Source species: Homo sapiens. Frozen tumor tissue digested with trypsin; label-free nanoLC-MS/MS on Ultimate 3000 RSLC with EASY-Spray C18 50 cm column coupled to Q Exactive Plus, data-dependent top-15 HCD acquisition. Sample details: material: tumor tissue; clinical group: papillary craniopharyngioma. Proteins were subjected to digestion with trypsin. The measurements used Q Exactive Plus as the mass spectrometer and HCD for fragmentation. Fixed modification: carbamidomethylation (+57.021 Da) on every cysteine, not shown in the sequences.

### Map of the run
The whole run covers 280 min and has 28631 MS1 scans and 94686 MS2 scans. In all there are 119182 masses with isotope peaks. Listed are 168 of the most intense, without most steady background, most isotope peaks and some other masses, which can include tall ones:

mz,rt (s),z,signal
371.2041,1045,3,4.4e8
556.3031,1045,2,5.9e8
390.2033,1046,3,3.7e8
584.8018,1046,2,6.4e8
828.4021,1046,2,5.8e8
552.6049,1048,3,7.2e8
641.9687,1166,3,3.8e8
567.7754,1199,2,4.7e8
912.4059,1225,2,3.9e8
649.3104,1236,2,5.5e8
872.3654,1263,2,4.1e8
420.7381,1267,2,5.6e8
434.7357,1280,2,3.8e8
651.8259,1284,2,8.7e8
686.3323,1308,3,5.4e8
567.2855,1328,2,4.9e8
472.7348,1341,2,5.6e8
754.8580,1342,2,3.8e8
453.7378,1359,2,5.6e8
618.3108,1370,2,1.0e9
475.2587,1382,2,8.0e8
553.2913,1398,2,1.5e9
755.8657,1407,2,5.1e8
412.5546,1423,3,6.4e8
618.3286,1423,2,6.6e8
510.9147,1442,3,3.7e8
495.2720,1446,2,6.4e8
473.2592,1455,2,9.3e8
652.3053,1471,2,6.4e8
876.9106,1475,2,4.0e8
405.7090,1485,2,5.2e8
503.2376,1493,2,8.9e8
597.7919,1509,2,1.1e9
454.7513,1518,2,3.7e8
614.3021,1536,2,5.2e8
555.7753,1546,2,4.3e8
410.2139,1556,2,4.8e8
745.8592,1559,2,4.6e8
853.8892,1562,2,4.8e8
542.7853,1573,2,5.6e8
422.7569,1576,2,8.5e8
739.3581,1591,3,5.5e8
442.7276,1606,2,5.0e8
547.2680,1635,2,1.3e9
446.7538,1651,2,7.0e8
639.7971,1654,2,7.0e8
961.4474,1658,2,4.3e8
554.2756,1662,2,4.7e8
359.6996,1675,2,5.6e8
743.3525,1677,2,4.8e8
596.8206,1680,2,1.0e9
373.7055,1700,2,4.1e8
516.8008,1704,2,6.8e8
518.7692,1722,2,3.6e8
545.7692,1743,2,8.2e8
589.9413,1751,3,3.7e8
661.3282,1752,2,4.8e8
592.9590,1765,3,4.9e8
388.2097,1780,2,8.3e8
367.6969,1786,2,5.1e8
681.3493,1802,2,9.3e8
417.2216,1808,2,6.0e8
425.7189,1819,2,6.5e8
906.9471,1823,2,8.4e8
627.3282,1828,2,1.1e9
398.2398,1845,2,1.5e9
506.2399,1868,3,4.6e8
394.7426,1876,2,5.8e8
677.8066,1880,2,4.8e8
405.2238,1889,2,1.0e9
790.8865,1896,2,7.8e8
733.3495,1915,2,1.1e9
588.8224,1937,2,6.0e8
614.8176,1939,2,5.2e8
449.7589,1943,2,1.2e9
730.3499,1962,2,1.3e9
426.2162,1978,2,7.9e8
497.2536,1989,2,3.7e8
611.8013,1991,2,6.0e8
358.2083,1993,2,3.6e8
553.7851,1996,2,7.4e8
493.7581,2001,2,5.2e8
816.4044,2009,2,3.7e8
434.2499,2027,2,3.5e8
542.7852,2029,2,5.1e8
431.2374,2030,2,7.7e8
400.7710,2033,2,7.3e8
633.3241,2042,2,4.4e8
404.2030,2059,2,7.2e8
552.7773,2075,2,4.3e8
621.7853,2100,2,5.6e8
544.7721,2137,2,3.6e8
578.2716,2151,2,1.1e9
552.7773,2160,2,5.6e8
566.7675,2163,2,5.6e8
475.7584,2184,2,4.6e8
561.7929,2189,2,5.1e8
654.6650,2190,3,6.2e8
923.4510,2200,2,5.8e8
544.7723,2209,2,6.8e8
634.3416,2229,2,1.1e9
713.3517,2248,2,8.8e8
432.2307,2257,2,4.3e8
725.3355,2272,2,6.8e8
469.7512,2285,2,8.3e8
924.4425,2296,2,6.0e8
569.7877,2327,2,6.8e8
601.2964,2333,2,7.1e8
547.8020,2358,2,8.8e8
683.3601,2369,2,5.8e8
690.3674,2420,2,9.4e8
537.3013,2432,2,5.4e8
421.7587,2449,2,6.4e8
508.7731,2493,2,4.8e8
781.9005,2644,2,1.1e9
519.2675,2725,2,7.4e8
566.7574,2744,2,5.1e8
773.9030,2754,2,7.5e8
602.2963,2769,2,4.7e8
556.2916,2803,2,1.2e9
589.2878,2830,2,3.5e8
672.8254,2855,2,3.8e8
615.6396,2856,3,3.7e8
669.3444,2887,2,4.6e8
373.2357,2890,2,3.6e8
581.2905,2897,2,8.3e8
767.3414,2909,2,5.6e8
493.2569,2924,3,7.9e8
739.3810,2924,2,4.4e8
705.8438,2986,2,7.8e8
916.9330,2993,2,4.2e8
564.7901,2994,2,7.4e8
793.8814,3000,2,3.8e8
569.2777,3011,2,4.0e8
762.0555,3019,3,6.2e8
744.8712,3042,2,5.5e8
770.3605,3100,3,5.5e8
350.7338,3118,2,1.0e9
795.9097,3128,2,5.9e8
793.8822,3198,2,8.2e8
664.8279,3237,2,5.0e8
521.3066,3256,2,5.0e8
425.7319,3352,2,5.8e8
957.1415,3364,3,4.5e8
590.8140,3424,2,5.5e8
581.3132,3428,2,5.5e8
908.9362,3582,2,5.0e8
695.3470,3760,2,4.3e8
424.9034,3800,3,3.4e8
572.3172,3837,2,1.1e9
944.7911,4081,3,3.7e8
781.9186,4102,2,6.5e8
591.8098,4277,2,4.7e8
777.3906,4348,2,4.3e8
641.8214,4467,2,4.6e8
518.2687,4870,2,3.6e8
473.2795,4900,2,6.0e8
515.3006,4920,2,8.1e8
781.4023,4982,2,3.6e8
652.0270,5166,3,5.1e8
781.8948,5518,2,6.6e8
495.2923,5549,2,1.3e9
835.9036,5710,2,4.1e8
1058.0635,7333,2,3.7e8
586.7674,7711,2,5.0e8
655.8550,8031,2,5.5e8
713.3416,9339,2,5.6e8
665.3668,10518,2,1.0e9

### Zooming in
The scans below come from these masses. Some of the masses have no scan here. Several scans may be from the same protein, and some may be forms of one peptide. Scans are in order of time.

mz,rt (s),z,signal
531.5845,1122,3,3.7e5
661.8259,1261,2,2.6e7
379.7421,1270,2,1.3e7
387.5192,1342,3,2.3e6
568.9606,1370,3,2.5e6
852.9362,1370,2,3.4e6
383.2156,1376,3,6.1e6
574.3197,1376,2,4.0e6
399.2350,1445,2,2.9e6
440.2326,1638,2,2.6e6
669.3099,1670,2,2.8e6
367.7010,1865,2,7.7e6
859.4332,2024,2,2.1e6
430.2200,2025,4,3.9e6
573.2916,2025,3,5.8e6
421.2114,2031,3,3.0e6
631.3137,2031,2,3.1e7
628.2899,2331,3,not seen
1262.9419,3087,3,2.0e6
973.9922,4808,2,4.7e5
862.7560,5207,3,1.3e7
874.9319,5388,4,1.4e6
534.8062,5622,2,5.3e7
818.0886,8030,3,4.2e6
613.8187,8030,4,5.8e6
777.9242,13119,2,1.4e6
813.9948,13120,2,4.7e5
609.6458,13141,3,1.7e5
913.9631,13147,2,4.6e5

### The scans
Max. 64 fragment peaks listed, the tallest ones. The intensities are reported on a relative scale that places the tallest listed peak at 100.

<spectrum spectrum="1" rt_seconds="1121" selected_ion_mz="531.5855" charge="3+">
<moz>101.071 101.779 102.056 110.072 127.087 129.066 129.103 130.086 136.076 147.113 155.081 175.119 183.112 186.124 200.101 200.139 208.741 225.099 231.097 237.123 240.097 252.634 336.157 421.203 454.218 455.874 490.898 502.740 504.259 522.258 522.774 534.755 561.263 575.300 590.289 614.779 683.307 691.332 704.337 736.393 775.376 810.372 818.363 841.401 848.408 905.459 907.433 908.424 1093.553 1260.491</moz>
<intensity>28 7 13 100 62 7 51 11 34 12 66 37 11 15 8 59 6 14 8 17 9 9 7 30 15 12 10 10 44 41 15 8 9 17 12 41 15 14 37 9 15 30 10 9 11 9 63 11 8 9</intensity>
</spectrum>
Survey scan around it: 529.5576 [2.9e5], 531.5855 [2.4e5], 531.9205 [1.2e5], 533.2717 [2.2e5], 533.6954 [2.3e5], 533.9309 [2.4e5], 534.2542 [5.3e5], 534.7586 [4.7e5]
Candidate sequences:
#1 NLHSHYHEAPMTR | very high, 99%
From: Protein O-mannosyl-transferase 2 (POMT2, Q9UKY4)
Fragment matches: immonium E (102.056) | immonium H (110.072) | immonium Y (136.076) | y_1 (175.119) | a_2 (200.139) | internal HS (225.099) | y_4^2+ (252.634) | y_7^2+ (421.203) | y_11^3+ (455.874) | y_8^2+ (502.740) | y_4 (504.259) | y_5 (575.300) | y_10^2+ (614.779) | y_11^2+ (683.307) | y_6 (704.337) | y_7 (841.401)

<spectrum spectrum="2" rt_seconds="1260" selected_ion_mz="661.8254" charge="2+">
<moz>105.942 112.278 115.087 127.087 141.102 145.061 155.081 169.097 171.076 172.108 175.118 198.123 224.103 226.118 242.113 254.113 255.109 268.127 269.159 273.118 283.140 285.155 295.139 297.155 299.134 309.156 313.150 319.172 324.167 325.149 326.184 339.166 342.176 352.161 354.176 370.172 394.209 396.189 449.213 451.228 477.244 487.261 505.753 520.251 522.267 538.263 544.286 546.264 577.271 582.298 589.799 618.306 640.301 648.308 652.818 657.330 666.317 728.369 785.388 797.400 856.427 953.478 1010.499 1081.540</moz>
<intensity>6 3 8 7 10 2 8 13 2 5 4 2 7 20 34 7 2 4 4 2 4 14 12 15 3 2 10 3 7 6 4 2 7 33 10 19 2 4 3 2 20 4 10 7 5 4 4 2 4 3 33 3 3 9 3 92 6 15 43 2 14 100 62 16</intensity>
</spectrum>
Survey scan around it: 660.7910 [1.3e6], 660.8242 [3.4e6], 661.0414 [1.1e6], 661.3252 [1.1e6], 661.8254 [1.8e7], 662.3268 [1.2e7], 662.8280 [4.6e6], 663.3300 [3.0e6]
Candidate sequences: unassigned

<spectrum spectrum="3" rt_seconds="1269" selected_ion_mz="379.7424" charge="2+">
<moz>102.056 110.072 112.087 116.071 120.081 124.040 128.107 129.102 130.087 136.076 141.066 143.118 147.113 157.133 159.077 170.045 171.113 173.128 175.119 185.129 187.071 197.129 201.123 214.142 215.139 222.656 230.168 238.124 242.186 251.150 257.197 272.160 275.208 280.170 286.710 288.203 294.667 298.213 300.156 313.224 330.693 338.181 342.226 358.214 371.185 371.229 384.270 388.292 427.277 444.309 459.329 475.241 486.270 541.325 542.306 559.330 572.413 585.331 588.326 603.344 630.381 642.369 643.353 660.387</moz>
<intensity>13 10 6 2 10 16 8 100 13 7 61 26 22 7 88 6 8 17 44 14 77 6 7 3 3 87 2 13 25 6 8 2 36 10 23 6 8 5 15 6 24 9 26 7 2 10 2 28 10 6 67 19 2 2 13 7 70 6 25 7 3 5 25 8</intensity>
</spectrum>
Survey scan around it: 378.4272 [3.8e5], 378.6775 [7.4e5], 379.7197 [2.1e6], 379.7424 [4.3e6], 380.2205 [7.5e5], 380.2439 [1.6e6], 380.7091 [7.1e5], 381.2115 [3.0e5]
Candidate sequences: none found

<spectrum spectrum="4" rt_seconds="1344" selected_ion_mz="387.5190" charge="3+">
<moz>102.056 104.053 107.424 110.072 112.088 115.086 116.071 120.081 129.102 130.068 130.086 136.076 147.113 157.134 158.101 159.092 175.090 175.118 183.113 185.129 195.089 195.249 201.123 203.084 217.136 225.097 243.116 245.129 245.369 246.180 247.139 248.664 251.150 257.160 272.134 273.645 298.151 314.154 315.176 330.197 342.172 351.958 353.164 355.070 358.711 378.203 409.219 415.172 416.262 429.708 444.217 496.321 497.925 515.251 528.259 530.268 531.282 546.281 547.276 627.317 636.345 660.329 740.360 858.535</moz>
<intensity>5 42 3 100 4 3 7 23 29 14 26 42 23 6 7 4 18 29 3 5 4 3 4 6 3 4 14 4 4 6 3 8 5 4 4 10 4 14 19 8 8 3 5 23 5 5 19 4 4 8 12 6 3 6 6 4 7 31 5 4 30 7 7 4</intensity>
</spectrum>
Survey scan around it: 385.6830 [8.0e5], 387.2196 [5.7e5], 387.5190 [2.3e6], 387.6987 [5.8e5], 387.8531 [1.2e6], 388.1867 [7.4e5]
Candidate sequences:
#1 MAAFGHHAYR | very high, 99%
From: Long-chain fatty acid transport protein 1 (SLC27A1, Q6PCB7)
Fragment matches: immonium M (104.053) | immonium H (110.072) | immonium R-17 (112.088) | immonium F (120.081) | immonium Y (136.076) | a_2 (175.090) | y_1 (175.118) | internal GH (195.089) | b_2 (203.084) | y_4^2+ (273.645) | y_5^2+ (342.172) | y_3 (409.219) | y_7^2+ (444.217) | y_9^2+ (515.251) | y_4 (546.281) | y_6 (740.360)

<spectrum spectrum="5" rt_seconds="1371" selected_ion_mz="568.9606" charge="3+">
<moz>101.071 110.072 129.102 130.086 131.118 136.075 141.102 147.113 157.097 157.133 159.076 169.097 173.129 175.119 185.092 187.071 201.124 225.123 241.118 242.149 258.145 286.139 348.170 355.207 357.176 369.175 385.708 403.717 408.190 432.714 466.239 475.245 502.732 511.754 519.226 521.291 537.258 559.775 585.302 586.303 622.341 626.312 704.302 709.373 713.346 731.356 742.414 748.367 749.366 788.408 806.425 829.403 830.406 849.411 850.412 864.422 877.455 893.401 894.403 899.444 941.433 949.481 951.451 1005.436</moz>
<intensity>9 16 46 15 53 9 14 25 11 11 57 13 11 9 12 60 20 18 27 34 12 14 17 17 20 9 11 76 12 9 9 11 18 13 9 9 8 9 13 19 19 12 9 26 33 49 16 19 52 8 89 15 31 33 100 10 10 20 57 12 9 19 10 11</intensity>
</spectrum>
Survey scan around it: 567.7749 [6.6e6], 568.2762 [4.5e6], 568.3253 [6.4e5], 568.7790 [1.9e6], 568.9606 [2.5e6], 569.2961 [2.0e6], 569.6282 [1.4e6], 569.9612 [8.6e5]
Candidate sequences:
#1 KEVDATSPAPSTSSTVK | very high, 99%
From: Gamma-interferon-inducible protein 16 (IFI16, Q16666)
Fragment matches: y_1-18 (129.102) | y_1-17 (130.086) | y_1 (147.113) | b_2-17 (241.118) | b_2 (258.145) | b_7-18^2+ (357.176) | y_8^2+ (403.717) | y_5 (521.291) | y_6 (622.341) | b_6-18 (626.312) | y_7 (709.373) | b_7-18 (713.346) | b_7 (731.356) | y_8-18 (788.408) | y_8 (806.425) | y_9 (877.455) | b_9 (899.444)
Probably mixed in: DAVTYTEHAK/2 at m/z 567.77, with b_2 (187.071) | b_3 (286.139) | y_3 (355.207) | y_5 (585.302) | y_6 (748.367) | y_7 (849.411)

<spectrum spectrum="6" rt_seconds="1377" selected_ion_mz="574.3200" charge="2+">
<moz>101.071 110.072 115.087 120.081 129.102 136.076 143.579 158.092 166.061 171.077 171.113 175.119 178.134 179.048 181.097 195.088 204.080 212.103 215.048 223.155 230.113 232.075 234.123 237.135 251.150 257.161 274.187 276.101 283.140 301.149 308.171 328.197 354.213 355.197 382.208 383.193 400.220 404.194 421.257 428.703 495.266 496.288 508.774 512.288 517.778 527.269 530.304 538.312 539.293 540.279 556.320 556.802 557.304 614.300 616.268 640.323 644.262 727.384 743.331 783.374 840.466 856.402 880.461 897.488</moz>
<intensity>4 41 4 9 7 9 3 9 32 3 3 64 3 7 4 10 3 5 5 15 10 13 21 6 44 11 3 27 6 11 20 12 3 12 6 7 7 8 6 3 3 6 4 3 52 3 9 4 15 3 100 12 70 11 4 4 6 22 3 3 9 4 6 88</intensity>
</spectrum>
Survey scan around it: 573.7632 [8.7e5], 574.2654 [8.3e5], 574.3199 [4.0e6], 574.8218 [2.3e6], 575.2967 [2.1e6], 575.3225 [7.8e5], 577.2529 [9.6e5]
Candidate sequences:
#1 IHGILSNTHR | very high, 99%
From: Plexin domain-containing protein 2 (PLXDC2, Q6UX71)
Fragment matches: immonium H (110.072) | y_1-17 (158.092) | internal GI (171.113) | y_1 (175.119) | internal HG (195.088) | a_2 (223.155) | b_2 (251.150) | b_3 (308.171) | b_4 (421.257) | y_9-18^2+ (508.774) | y_9^2+ (517.778) | y_4 (527.269) | y_5 (614.300) | y_6 (727.384) | y_7 (840.466) | y_8-17 (880.461) | y_8 (897.488)

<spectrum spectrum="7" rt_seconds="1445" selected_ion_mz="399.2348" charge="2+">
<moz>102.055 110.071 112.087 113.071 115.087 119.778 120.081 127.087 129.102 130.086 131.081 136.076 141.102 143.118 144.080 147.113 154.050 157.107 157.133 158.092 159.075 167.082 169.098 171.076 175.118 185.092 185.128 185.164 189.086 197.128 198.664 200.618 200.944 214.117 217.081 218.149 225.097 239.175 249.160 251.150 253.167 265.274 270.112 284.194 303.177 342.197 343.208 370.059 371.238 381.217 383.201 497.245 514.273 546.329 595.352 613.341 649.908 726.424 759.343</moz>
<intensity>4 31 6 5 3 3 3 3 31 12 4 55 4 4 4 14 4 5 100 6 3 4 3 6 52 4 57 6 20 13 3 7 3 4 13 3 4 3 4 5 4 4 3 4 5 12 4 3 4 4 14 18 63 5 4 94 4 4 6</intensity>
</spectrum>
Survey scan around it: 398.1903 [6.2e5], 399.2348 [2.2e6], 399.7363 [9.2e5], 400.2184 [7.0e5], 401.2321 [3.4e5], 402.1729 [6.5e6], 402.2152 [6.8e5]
Candidate sequences:
#1 ALVNPQR | high, 95%
From: Basement membrane-specific heparan sulfate proteoglycan core protein (HSPG2, P98160)
Fragment matches: immonium R-17 (112.087) | y_1-18 (157.107) | a_2 (157.133) | y_1-17 (158.092) | y_1 (175.118) | b_2 (185.128) | internal VN (214.117) | b_3 (284.194) | y_2 (303.177) | b_4-17 (381.217) | y_3-17 (383.201) | y_4-17 (497.245) | y_4 (514.273) | y_5 (613.341) | y_6 (726.424)

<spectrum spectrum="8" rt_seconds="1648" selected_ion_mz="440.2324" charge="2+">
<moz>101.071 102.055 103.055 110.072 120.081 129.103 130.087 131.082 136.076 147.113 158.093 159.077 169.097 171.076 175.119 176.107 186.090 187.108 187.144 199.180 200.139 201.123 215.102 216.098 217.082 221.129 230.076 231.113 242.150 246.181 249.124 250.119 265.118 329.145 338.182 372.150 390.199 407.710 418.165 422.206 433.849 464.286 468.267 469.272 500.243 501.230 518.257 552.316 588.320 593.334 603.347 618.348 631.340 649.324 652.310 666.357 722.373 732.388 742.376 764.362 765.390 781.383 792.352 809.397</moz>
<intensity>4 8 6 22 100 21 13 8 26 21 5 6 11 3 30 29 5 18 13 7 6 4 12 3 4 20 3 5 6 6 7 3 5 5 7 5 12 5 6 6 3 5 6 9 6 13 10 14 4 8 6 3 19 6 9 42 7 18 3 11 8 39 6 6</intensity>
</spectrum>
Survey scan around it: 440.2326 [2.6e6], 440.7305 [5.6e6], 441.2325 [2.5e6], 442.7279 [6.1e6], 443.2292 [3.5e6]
Candidate sequences:
#1 FTIQNEK | very high, 99%
From: Phospholipid scramblase 1 (PLSCR1, O15162)
Fragment matches: immonium Q (101.071) | immonium E (102.055) | immonium F (120.081) | y_1-18 (129.103) | y_1-17 (130.087) | y_1 (147.113) | a_2 (221.129) | b_2-18 (231.113) | b_2 (249.124) | internal QNE (372.150) | y_3 (390.199) | y_4-18 (500.243) | y_4-17 (501.230) | y_4 (518.257) | y_5 (631.340) | y_6 (732.388)

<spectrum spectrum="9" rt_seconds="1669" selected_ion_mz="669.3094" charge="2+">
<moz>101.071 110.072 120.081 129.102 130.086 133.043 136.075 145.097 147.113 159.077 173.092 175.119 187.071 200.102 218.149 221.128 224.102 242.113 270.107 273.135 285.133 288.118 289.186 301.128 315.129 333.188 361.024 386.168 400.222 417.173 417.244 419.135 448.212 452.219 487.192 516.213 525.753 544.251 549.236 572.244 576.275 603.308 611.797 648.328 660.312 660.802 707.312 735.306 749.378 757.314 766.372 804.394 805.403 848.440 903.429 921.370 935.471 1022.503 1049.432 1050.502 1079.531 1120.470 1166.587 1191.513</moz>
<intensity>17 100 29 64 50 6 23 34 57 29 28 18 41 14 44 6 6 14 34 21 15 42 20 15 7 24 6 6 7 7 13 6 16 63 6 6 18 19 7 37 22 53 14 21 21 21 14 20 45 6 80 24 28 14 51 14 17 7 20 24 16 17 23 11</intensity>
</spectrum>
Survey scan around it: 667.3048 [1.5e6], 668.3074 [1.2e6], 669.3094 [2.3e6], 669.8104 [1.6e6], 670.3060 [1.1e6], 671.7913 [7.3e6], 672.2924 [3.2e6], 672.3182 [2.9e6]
Candidate sequences:
#1 DATFHYGEQAAK | very high, 99%
From: Immunoglobulin superfamily member 3 (IGSF3, O75054)
Fragment matches: immonium Q (101.071) | immonium H (110.072) | immonium F (120.081) | y_1-18 (129.102) | y_1-17 (130.086) | immonium Y (136.075) | internal AT-28 (145.097) | y_1 (147.113) | a_2 (159.077) | internal AT (173.092) | b_2 (187.071) | internal QA (200.102) | y_2 (218.149) | b_3-18 (270.107) | internal HY-28 (273.135) | internal FH (285.133) | b_3 (288.118) | y_3 (289.186) | internal HY (301.128) | internal GEQ (315.129) | internal GEQA (386.168) | y_4-17 (400.222) | b_4-18 (417.173) | y_4 (417.244) | y_8^2+ (452.219) | internal HYGE (487.192) | b_9-18^2+ (516.213) | y_9^2+ (525.753) | a_5 (544.251) | b_5 (572.244) | y_10^2+ (576.275) | y_6 (603.308) | y_11^2+ (611.797) | parent-18^2+ (660.312) | parent-17^2+ (660.802) | a_6 (707.312) | b_6 (735.306) | y_7 (766.372) | y_8 (903.429) | b_8 (921.370) | b_9 (1049.432) | y_9 (1050.502) | b_10 (1120.470) | b_11 (1191.513)

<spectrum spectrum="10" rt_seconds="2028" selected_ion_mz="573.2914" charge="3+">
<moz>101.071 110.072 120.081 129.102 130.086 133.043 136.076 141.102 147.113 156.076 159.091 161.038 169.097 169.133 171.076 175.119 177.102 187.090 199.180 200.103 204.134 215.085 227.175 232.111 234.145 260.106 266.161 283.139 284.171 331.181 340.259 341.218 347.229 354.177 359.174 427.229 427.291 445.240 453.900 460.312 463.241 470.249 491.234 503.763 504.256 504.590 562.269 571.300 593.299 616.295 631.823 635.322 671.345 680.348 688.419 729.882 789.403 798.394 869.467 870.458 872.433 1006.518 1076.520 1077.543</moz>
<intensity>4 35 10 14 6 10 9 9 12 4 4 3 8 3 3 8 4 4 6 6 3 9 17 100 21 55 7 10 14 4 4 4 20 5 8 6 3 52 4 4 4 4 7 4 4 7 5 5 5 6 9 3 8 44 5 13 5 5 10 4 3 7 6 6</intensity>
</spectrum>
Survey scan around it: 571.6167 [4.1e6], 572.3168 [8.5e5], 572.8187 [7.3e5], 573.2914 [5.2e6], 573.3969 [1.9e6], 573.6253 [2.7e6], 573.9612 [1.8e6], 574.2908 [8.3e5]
Candidate sequences:
#1 CVVPGQAHAQVTWHK | very high, 99%
From: Basement membrane-specific heparan sulfate proteoglycan core protein (HSPG2, P98160)
Fragment matches: immonium Q (101.071) | immonium H (110.072) | y_1-18 (129.102) | y_1-17 (130.086) | a_1 (133.043) | y_1 (147.113) | immonium W (159.091) | internal QA (200.103) | a_2 (232.111) | b_2 (260.106) | y_2-18 (266.161) | internal PGQ (283.139) | y_2 (284.171) | a_3 (331.181) | internal PGQA (354.177) | b_3 (359.174) | y_12^3+ (453.900) | y_3 (470.249) | internal PGQAH (491.234) | y_8^2+ (503.763) | internal PGQAHA (562.269) | y_4 (571.300) | b_12-17^2+ (616.295) | y_11^2+ (631.823) | y_12-18^2+ (671.345) | y_12^2+ (680.348) | y_13^2+ (729.882) | y_7 (869.467) | y_8 (1006.518)

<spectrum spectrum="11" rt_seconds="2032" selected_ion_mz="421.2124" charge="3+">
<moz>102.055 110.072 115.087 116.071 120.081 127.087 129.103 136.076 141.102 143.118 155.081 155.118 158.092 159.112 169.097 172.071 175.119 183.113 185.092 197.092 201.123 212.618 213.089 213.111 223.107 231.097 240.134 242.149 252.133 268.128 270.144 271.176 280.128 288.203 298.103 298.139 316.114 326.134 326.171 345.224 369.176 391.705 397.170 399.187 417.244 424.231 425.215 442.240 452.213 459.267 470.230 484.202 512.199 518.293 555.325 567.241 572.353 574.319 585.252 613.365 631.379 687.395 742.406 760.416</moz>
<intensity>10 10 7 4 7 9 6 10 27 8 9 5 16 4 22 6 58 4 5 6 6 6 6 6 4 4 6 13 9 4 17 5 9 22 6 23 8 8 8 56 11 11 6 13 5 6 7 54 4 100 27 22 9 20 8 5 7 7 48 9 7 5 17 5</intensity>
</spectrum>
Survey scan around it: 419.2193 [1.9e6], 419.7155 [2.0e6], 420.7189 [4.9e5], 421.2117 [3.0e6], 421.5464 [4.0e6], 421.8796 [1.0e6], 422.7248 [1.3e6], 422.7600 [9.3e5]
Candidate sequences:
#1 QLVESDMNGLR | very high, 99%
Fragment matches: immonium E (102.055) | y_1-17 (158.092) | y_1 (175.119) | b_2 (242.149) | y_2-17 (271.176) | y_2 (288.203) | y_3 (345.224) | y_4-17 (442.240) | y_4 (459.267)

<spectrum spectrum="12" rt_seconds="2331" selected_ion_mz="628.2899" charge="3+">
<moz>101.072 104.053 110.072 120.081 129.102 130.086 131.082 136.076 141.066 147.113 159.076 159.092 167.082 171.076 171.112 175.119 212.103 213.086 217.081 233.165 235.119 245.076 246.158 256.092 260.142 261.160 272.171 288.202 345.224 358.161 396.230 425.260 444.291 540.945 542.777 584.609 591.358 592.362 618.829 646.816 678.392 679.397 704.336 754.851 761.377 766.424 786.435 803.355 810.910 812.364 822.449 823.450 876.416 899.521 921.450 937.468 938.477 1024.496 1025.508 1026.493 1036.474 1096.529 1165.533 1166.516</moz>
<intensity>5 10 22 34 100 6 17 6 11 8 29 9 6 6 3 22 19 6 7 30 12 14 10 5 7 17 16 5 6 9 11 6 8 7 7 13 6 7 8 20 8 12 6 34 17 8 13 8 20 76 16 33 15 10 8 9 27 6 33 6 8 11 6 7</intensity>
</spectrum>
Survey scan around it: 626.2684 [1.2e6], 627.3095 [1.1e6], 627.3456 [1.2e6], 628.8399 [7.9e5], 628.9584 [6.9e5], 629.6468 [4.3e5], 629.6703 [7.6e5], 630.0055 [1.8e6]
Candidate sequences:
#1 MKDTDNEEEIREAFR | very high, 99%
From: Calmodulin-like protein 3 (CALML3, P27482)
Fragment matches: immonium M (104.053) | immonium F (120.081) | y_1 (175.119) | b_2 (260.142) | y_6^2+ (396.230) | y_14^3+ (584.609) | y_10^2+ (646.816) | y_11^2+ (704.336) | y_12^2+ (754.851) | y_13-18^2+ (803.355) | y_13^2+ (812.364) | y_14^2+ (876.416)

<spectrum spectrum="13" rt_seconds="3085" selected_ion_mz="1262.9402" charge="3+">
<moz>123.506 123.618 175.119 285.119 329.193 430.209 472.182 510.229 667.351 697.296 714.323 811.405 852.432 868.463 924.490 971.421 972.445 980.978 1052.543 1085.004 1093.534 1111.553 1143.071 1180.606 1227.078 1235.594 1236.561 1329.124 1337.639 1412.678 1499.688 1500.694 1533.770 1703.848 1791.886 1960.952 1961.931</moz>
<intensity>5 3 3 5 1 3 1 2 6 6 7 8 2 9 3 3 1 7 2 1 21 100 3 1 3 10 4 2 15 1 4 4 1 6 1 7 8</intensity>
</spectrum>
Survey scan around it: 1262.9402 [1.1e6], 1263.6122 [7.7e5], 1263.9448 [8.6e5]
Candidate sequences: none found

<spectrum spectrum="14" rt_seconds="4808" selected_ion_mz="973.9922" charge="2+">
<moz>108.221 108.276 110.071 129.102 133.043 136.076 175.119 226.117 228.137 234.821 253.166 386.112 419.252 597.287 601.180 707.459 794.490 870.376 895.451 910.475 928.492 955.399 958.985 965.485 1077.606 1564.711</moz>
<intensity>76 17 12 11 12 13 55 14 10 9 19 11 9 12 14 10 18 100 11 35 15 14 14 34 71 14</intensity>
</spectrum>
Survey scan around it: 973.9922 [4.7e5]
Candidate sequences:
#1 LRLPQVSPADSGEYVCR | high, 90%
From: Basement membrane-specific heparan sulfate proteoglycan core protein (HSPG2, P98160)
Fragment matches: immonium C(cam) (133.043) | immonium Y (136.076) | y_1 (175.119) | internal PQ (226.117) | b_2-17 (253.166) | y_4 (597.287) | b_6 (707.459) | b_7 (794.490) | y_7 (870.376) | parent-17^2+ (965.485) | b_10 (1077.606) | y_14 (1564.711)

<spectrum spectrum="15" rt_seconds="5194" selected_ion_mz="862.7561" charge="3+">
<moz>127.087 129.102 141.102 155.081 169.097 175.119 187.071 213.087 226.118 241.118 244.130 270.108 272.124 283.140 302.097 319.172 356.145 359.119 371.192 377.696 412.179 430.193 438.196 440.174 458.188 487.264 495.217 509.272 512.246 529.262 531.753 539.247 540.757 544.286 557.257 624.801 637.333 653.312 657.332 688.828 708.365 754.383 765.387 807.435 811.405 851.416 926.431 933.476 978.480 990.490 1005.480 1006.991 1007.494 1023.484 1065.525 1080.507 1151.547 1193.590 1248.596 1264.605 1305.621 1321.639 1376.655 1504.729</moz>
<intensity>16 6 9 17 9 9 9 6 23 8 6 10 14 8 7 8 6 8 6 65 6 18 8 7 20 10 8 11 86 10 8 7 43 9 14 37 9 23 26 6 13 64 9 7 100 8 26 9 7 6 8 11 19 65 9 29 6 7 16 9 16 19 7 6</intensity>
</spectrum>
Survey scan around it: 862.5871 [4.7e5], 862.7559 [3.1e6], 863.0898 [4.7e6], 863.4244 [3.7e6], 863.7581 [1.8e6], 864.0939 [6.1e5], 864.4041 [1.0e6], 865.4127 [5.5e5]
Candidate sequences:
#1 PRLASAEM(ox)QGSELQVTMHDTRGR | very low, 20%
#2 NMRRDPLHEELLGQGCVFQER as its M+2 isotope | very low, 15%
#3 none of these | moderate, 65%
Fragment matches (best match): y_1 (175.119) | y_6^2+ (371.192) | b_10^2+ (529.262) | y_11^2+ (657.332) | b_7-17 (708.365) | y_13^2+ (765.387)

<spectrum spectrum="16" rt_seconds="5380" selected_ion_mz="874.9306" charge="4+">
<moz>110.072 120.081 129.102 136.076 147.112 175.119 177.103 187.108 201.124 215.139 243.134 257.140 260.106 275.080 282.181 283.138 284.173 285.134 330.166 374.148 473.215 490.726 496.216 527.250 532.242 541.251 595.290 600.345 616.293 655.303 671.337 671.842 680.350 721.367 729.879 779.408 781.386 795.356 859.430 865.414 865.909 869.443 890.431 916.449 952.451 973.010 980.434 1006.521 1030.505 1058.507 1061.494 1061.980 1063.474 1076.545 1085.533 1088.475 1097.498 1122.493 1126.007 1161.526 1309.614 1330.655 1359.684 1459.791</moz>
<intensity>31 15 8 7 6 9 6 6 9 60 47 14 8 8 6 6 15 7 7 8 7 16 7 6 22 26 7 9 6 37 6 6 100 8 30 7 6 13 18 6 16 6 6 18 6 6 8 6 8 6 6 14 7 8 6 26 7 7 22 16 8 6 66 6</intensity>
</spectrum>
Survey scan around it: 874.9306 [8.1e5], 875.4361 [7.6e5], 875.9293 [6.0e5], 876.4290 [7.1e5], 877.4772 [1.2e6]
Candidate sequences:
#1 IEPSSSHVAEGQTLDLNCVVPGQAHAQVTWHK as its M+1 isotope | moderate, 65%
#2 IEPSSSHVAEGQ(deam)TLDLNCVVPGQAHAQVTWHK | very low, 20%
#3 none of these | very low, 15%
From: Basement membrane-specific heparan sulfate proteoglycan core protein (HSPG2, P98160)
Fragment matches (best match): immonium H (110.072) | y_1-18 (129.102) | y_1 (147.112) | internal VT (201.124) | a_2 (215.139) | b_2 (243.134) | internal CV (260.106) | internal NC (275.080) | internal PGQ (283.138) | y_2 (284.173) | internal TLD (330.166) | internal NCV (374.148) | internal NCVV (473.215) | internal PSSSH (496.216) | y_12-18^2+ (671.337) | y_12-17^2+ (671.842) | y_12^2+ (680.350) | y_13-17^2+ (721.367) | y_13^2+ (729.879) | y_14^2+ (779.408) | y_6-17 (781.386) | y_15^2+ (859.430) | b_9-18 (890.431) | y_16^2+ (916.449) | y_8 (1006.521) | y_18^2+ (1030.505) | y_12 (1359.684)

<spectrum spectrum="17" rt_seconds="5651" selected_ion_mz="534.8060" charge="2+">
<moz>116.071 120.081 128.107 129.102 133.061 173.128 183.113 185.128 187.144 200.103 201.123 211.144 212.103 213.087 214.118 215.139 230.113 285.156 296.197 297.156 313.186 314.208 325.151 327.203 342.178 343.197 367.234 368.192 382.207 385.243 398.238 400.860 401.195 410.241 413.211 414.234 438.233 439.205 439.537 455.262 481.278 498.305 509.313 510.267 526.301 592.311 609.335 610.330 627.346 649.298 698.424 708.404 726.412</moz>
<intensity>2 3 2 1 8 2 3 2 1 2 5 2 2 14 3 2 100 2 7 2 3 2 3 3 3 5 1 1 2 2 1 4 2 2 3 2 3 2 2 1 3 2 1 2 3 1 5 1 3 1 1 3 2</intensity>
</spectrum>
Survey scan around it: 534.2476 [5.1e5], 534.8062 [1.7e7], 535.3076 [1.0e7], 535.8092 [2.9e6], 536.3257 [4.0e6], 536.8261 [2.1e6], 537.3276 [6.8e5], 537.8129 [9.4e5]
Candidate sequences:
#1 TQVIEHITK | low, 55%
#2 TQIVEHITK | very low, 30%
From: Transcription factor HIVEP3 (HIVEP3, Q5T1R4), if the peptide is right
Fragment matches (best match): y_1-18 (129.102) | internal IT-28 (187.144) | b_2-18 (212.103) | b_2-17 (213.087) | internal IT (215.139) | b_2 (230.113) | y_4-17 (481.278) | y_4 (498.305) | parent-17^2+ (526.301) | y_5-18 (609.335) | y_5-17 (610.330) | y_5 (627.346)

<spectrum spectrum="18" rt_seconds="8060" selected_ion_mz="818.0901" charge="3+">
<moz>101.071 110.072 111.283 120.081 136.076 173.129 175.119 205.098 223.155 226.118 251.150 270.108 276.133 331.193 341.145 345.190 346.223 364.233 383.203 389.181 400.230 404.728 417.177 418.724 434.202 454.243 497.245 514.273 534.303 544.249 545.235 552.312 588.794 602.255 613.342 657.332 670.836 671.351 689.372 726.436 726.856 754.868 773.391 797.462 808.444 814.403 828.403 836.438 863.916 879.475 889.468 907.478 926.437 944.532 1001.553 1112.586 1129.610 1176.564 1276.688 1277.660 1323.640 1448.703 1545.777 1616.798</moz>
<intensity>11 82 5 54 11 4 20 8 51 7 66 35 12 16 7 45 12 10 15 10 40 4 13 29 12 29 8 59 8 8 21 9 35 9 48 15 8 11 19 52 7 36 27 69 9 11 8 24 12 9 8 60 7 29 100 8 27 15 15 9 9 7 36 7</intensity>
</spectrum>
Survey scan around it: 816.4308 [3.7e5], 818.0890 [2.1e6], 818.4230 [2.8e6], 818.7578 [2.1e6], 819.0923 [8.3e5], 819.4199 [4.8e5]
Compared with scan 7, the neutral mass is about 1654.79 Da heavier. The peaks in common include scan 7's y_1, y_4 and y_5.
Candidate sequences:
#1 HLISTHFAPGDFQGFALVNPQR | very high, 99%
From: Basement membrane-specific heparan sulfate proteoglycan core protein (HSPG2, P98160)
Fragment matches: immonium Q (101.071) | immonium H (110.072) | immonium F (120.081) | y_1 (175.119) | internal GF (205.098) | a_2 (223.155) | internal PQ (226.118) | b_2 (251.150) | internal PGD (270.108) | internal FQ (276.133) | internal APGD (341.145) | b_6^2+ (345.190) | b_3-18 (346.223) | b_3 (364.233) | y_3-17 (383.203) | y_3 (400.230) | internal PGDF (417.177) | b_7^2+ (418.724) | b_8^2+ (454.243) | y_4-17 (497.245) | y_4 (514.273) | b_5-18 (534.303) | internal PGDFQ (545.235) | b_5 (552.312) | b_11^2+ (588.794) | internal PGDFQG (602.255) | y_5 (613.342) | b_6 (689.372) | b_14^2+ (754.868) | y_14^2+ (773.391) | y_7 (797.462) | a_7 (808.444) | b_15^2+ (828.403) | b_7 (836.438) | b_16^2+ (863.916) | b_8-18 (889.468) | b_8 (907.478) | y_8 (944.532) | y_9 (1001.553) | y_10-17 (1112.586) | y_10 (1129.610) | y_11 (1276.688) | b_12 (1323.640) | y_14 (1545.777) | y_15 (1616.798)

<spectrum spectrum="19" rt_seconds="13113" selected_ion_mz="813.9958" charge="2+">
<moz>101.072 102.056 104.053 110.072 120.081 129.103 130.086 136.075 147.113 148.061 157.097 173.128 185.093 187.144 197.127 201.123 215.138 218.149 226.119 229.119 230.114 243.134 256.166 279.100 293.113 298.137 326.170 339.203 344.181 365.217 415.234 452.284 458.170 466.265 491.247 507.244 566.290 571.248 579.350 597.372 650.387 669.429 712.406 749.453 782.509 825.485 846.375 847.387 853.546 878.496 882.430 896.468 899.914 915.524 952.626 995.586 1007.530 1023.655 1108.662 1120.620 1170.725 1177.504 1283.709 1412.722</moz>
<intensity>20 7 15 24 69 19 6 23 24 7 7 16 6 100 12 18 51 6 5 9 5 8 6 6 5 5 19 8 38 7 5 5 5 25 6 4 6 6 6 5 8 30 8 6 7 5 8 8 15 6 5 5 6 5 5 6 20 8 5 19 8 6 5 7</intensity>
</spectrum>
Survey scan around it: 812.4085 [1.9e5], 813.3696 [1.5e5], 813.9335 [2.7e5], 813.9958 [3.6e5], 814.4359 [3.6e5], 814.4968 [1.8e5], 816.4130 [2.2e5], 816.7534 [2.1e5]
Candidate sequences:
#1 ITELFAVALPQLLAK | very high, 99%
From: Cohesin subunit SA-2 (STAG2, Q8N3U4)
Fragment matches: immonium Q (101.072) | immonium E (102.056) | immonium F (120.081) | y_1-18 (129.103) | y_1-17 (130.086) | y_1 (147.113) | a_2 (187.144) | b_2-18 (197.127) | y_2-17 (201.123) | b_2 (215.138) | y_2 (218.149) | internal PQ (226.119) | internal EL (243.134) | b_3-18 (326.170) | internal LPQ (339.203) | b_3 (344.181) | internal LPQL (452.284) | internal TELF (491.247) | y_6 (669.429) | y_7 (782.509) | y_8 (853.546) | y_9 (952.626) | y_10 (1023.655) | y_11 (1170.725)

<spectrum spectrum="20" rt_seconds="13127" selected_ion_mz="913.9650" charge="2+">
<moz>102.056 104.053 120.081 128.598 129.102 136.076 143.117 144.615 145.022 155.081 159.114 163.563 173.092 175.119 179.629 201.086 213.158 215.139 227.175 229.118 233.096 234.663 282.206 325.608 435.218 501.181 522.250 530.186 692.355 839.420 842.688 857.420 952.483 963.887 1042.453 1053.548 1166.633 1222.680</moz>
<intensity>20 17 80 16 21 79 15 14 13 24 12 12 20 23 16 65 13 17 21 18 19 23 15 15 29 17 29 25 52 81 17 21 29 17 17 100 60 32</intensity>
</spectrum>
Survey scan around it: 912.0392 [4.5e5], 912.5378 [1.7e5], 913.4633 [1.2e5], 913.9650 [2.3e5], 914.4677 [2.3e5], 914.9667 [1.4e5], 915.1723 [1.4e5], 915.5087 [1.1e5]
Candidate sequences:
#1 EAMTDIITLFGLSSNSK | high, 90%
From: Carnitine O-palmitoyltransferase 1, liver isoform (CPT1A, P50416)
Fragment matches: a_1 (102.056) | immonium M (104.053) | immonium F (120.081) | y_1-18 (129.102) | a_2 (173.092) | b_2 (201.086) | internal IT (215.139) | internal II (227.175) | internal DI (229.118) | internal MT (233.096) | y_4 (435.218) | y_5 (522.250) | b_5-18 (530.186) | y_7 (692.355) | y_8 (839.420) | y_10 (1053.548) | y_11 (1166.633)

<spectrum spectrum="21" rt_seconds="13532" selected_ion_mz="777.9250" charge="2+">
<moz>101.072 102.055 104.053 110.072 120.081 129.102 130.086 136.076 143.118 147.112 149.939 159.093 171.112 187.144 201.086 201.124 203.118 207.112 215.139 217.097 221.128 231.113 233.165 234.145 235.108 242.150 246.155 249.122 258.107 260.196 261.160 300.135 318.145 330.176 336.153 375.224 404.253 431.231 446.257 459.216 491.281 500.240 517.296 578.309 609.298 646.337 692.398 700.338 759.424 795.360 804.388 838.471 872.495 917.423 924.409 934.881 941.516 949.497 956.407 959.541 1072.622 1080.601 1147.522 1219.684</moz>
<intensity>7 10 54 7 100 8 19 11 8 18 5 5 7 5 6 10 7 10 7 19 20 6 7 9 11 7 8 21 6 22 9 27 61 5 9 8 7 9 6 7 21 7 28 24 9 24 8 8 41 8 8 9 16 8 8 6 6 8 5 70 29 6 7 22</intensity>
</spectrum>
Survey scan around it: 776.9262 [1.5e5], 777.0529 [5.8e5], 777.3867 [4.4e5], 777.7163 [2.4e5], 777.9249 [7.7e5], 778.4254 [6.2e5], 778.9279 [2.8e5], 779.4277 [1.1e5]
Candidate sequences:
#1 FSTFLSLLEAADLK | very high, 99%
From: Periostin (POSTN, Q15063)
Fragment matches: immonium E (102.055) | immonium F (120.081) | y_1-18 (129.102) | y_1-17 (130.086) | y_1 (147.112) | internal EA (201.086) | internal LS (201.124) | a_2 (207.112) | b_2-18 (217.097) | internal TF-28 (221.128) | internal TF-18 (231.113) | internal FL-28 (233.165) | b_2 (235.108) | internal TF (249.122) | internal AAD (258.107) | y_2 (260.196) | internal FL (261.160) | b_3-18 (318.145) | b_3 (336.153) | y_3 (375.224) | y_4 (446.257) | y_5 (517.296) | y_6 (646.337) | y_7 (759.424) | y_8 (872.495) | y_9-18 (941.516) | y_9 (959.541) | y_10 (1072.622) | y_11 (1219.684)

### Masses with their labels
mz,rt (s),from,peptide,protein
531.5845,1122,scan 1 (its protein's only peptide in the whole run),NLHSHYHEAPMTR,POMT2 (rests on one peptide)
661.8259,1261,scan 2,not assigned,-
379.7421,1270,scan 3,not assigned,-
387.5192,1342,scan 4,MAAFGHHAYR,SLC27A1
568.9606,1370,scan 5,KEVDATSPAPSTSSTVK,IFI16
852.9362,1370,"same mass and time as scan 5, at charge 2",KEVDATSPAPSTSSTVK,IFI16
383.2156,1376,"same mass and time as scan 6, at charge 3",IHGILSNTHR,PLXDC2
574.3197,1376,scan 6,IHGILSNTHR,PLXDC2
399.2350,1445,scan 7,ALVNPQR,HSPG2
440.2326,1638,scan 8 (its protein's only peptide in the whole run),FTIQNEK,PLSCR1 (rests on one peptide)
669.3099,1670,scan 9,DATFHYGEQAAK,IGSF3
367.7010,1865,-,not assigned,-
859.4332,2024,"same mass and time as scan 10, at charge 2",CVVPGQAHAQVTWHK,HSPG2
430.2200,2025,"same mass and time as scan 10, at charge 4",CVVPGQAHAQVTWHK,HSPG2
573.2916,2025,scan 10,CVVPGQAHAQVTWHK,HSPG2
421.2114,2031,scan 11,QLVESDMNGLR,-
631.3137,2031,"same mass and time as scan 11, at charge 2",QLVESDMNGLR,-
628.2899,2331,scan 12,MKDTDNEEEIREAFR,CALML3
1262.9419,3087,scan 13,not assigned,-
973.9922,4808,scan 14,LRLPQVSPADSGEYVCR,HSPG2
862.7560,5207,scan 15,PRLASAEM(ox)QGSELQVTMHDTRGR (only a guess),-
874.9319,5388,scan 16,IEPSSSHVAEGQTLDLNCVVPGQAHAQVTWHK as its M+1 isotope (uncertain),HSPG2
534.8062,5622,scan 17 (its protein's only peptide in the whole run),TQVIEHITK (uncertain),"HIVEP3, if the peptide is right (rests on one peptide)"
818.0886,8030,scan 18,HLISTHFAPGDFQGFALVNPQR,HSPG2
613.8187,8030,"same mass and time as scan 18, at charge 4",HLISTHFAPGDFQGFALVNPQR,HSPG2
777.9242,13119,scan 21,FSTFLSLLEAADLK,POSTN
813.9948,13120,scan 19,ITELFAVALPQLLAK,STAG2
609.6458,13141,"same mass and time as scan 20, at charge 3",EAMTDIITLFGLSSNSK,CPT1A
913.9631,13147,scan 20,EAMTDIITLFGLSSNSK,CPT1A

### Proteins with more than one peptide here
- Scans 7, 10, 14, 16 and 18: 5 peptides of Basement membrane-specific heparan sulfate proteoglycan core protein (HSPG2, P98160). These scans cover residues 1342-1363, 2102-2118 and 2156-2187 of its 4391 residues.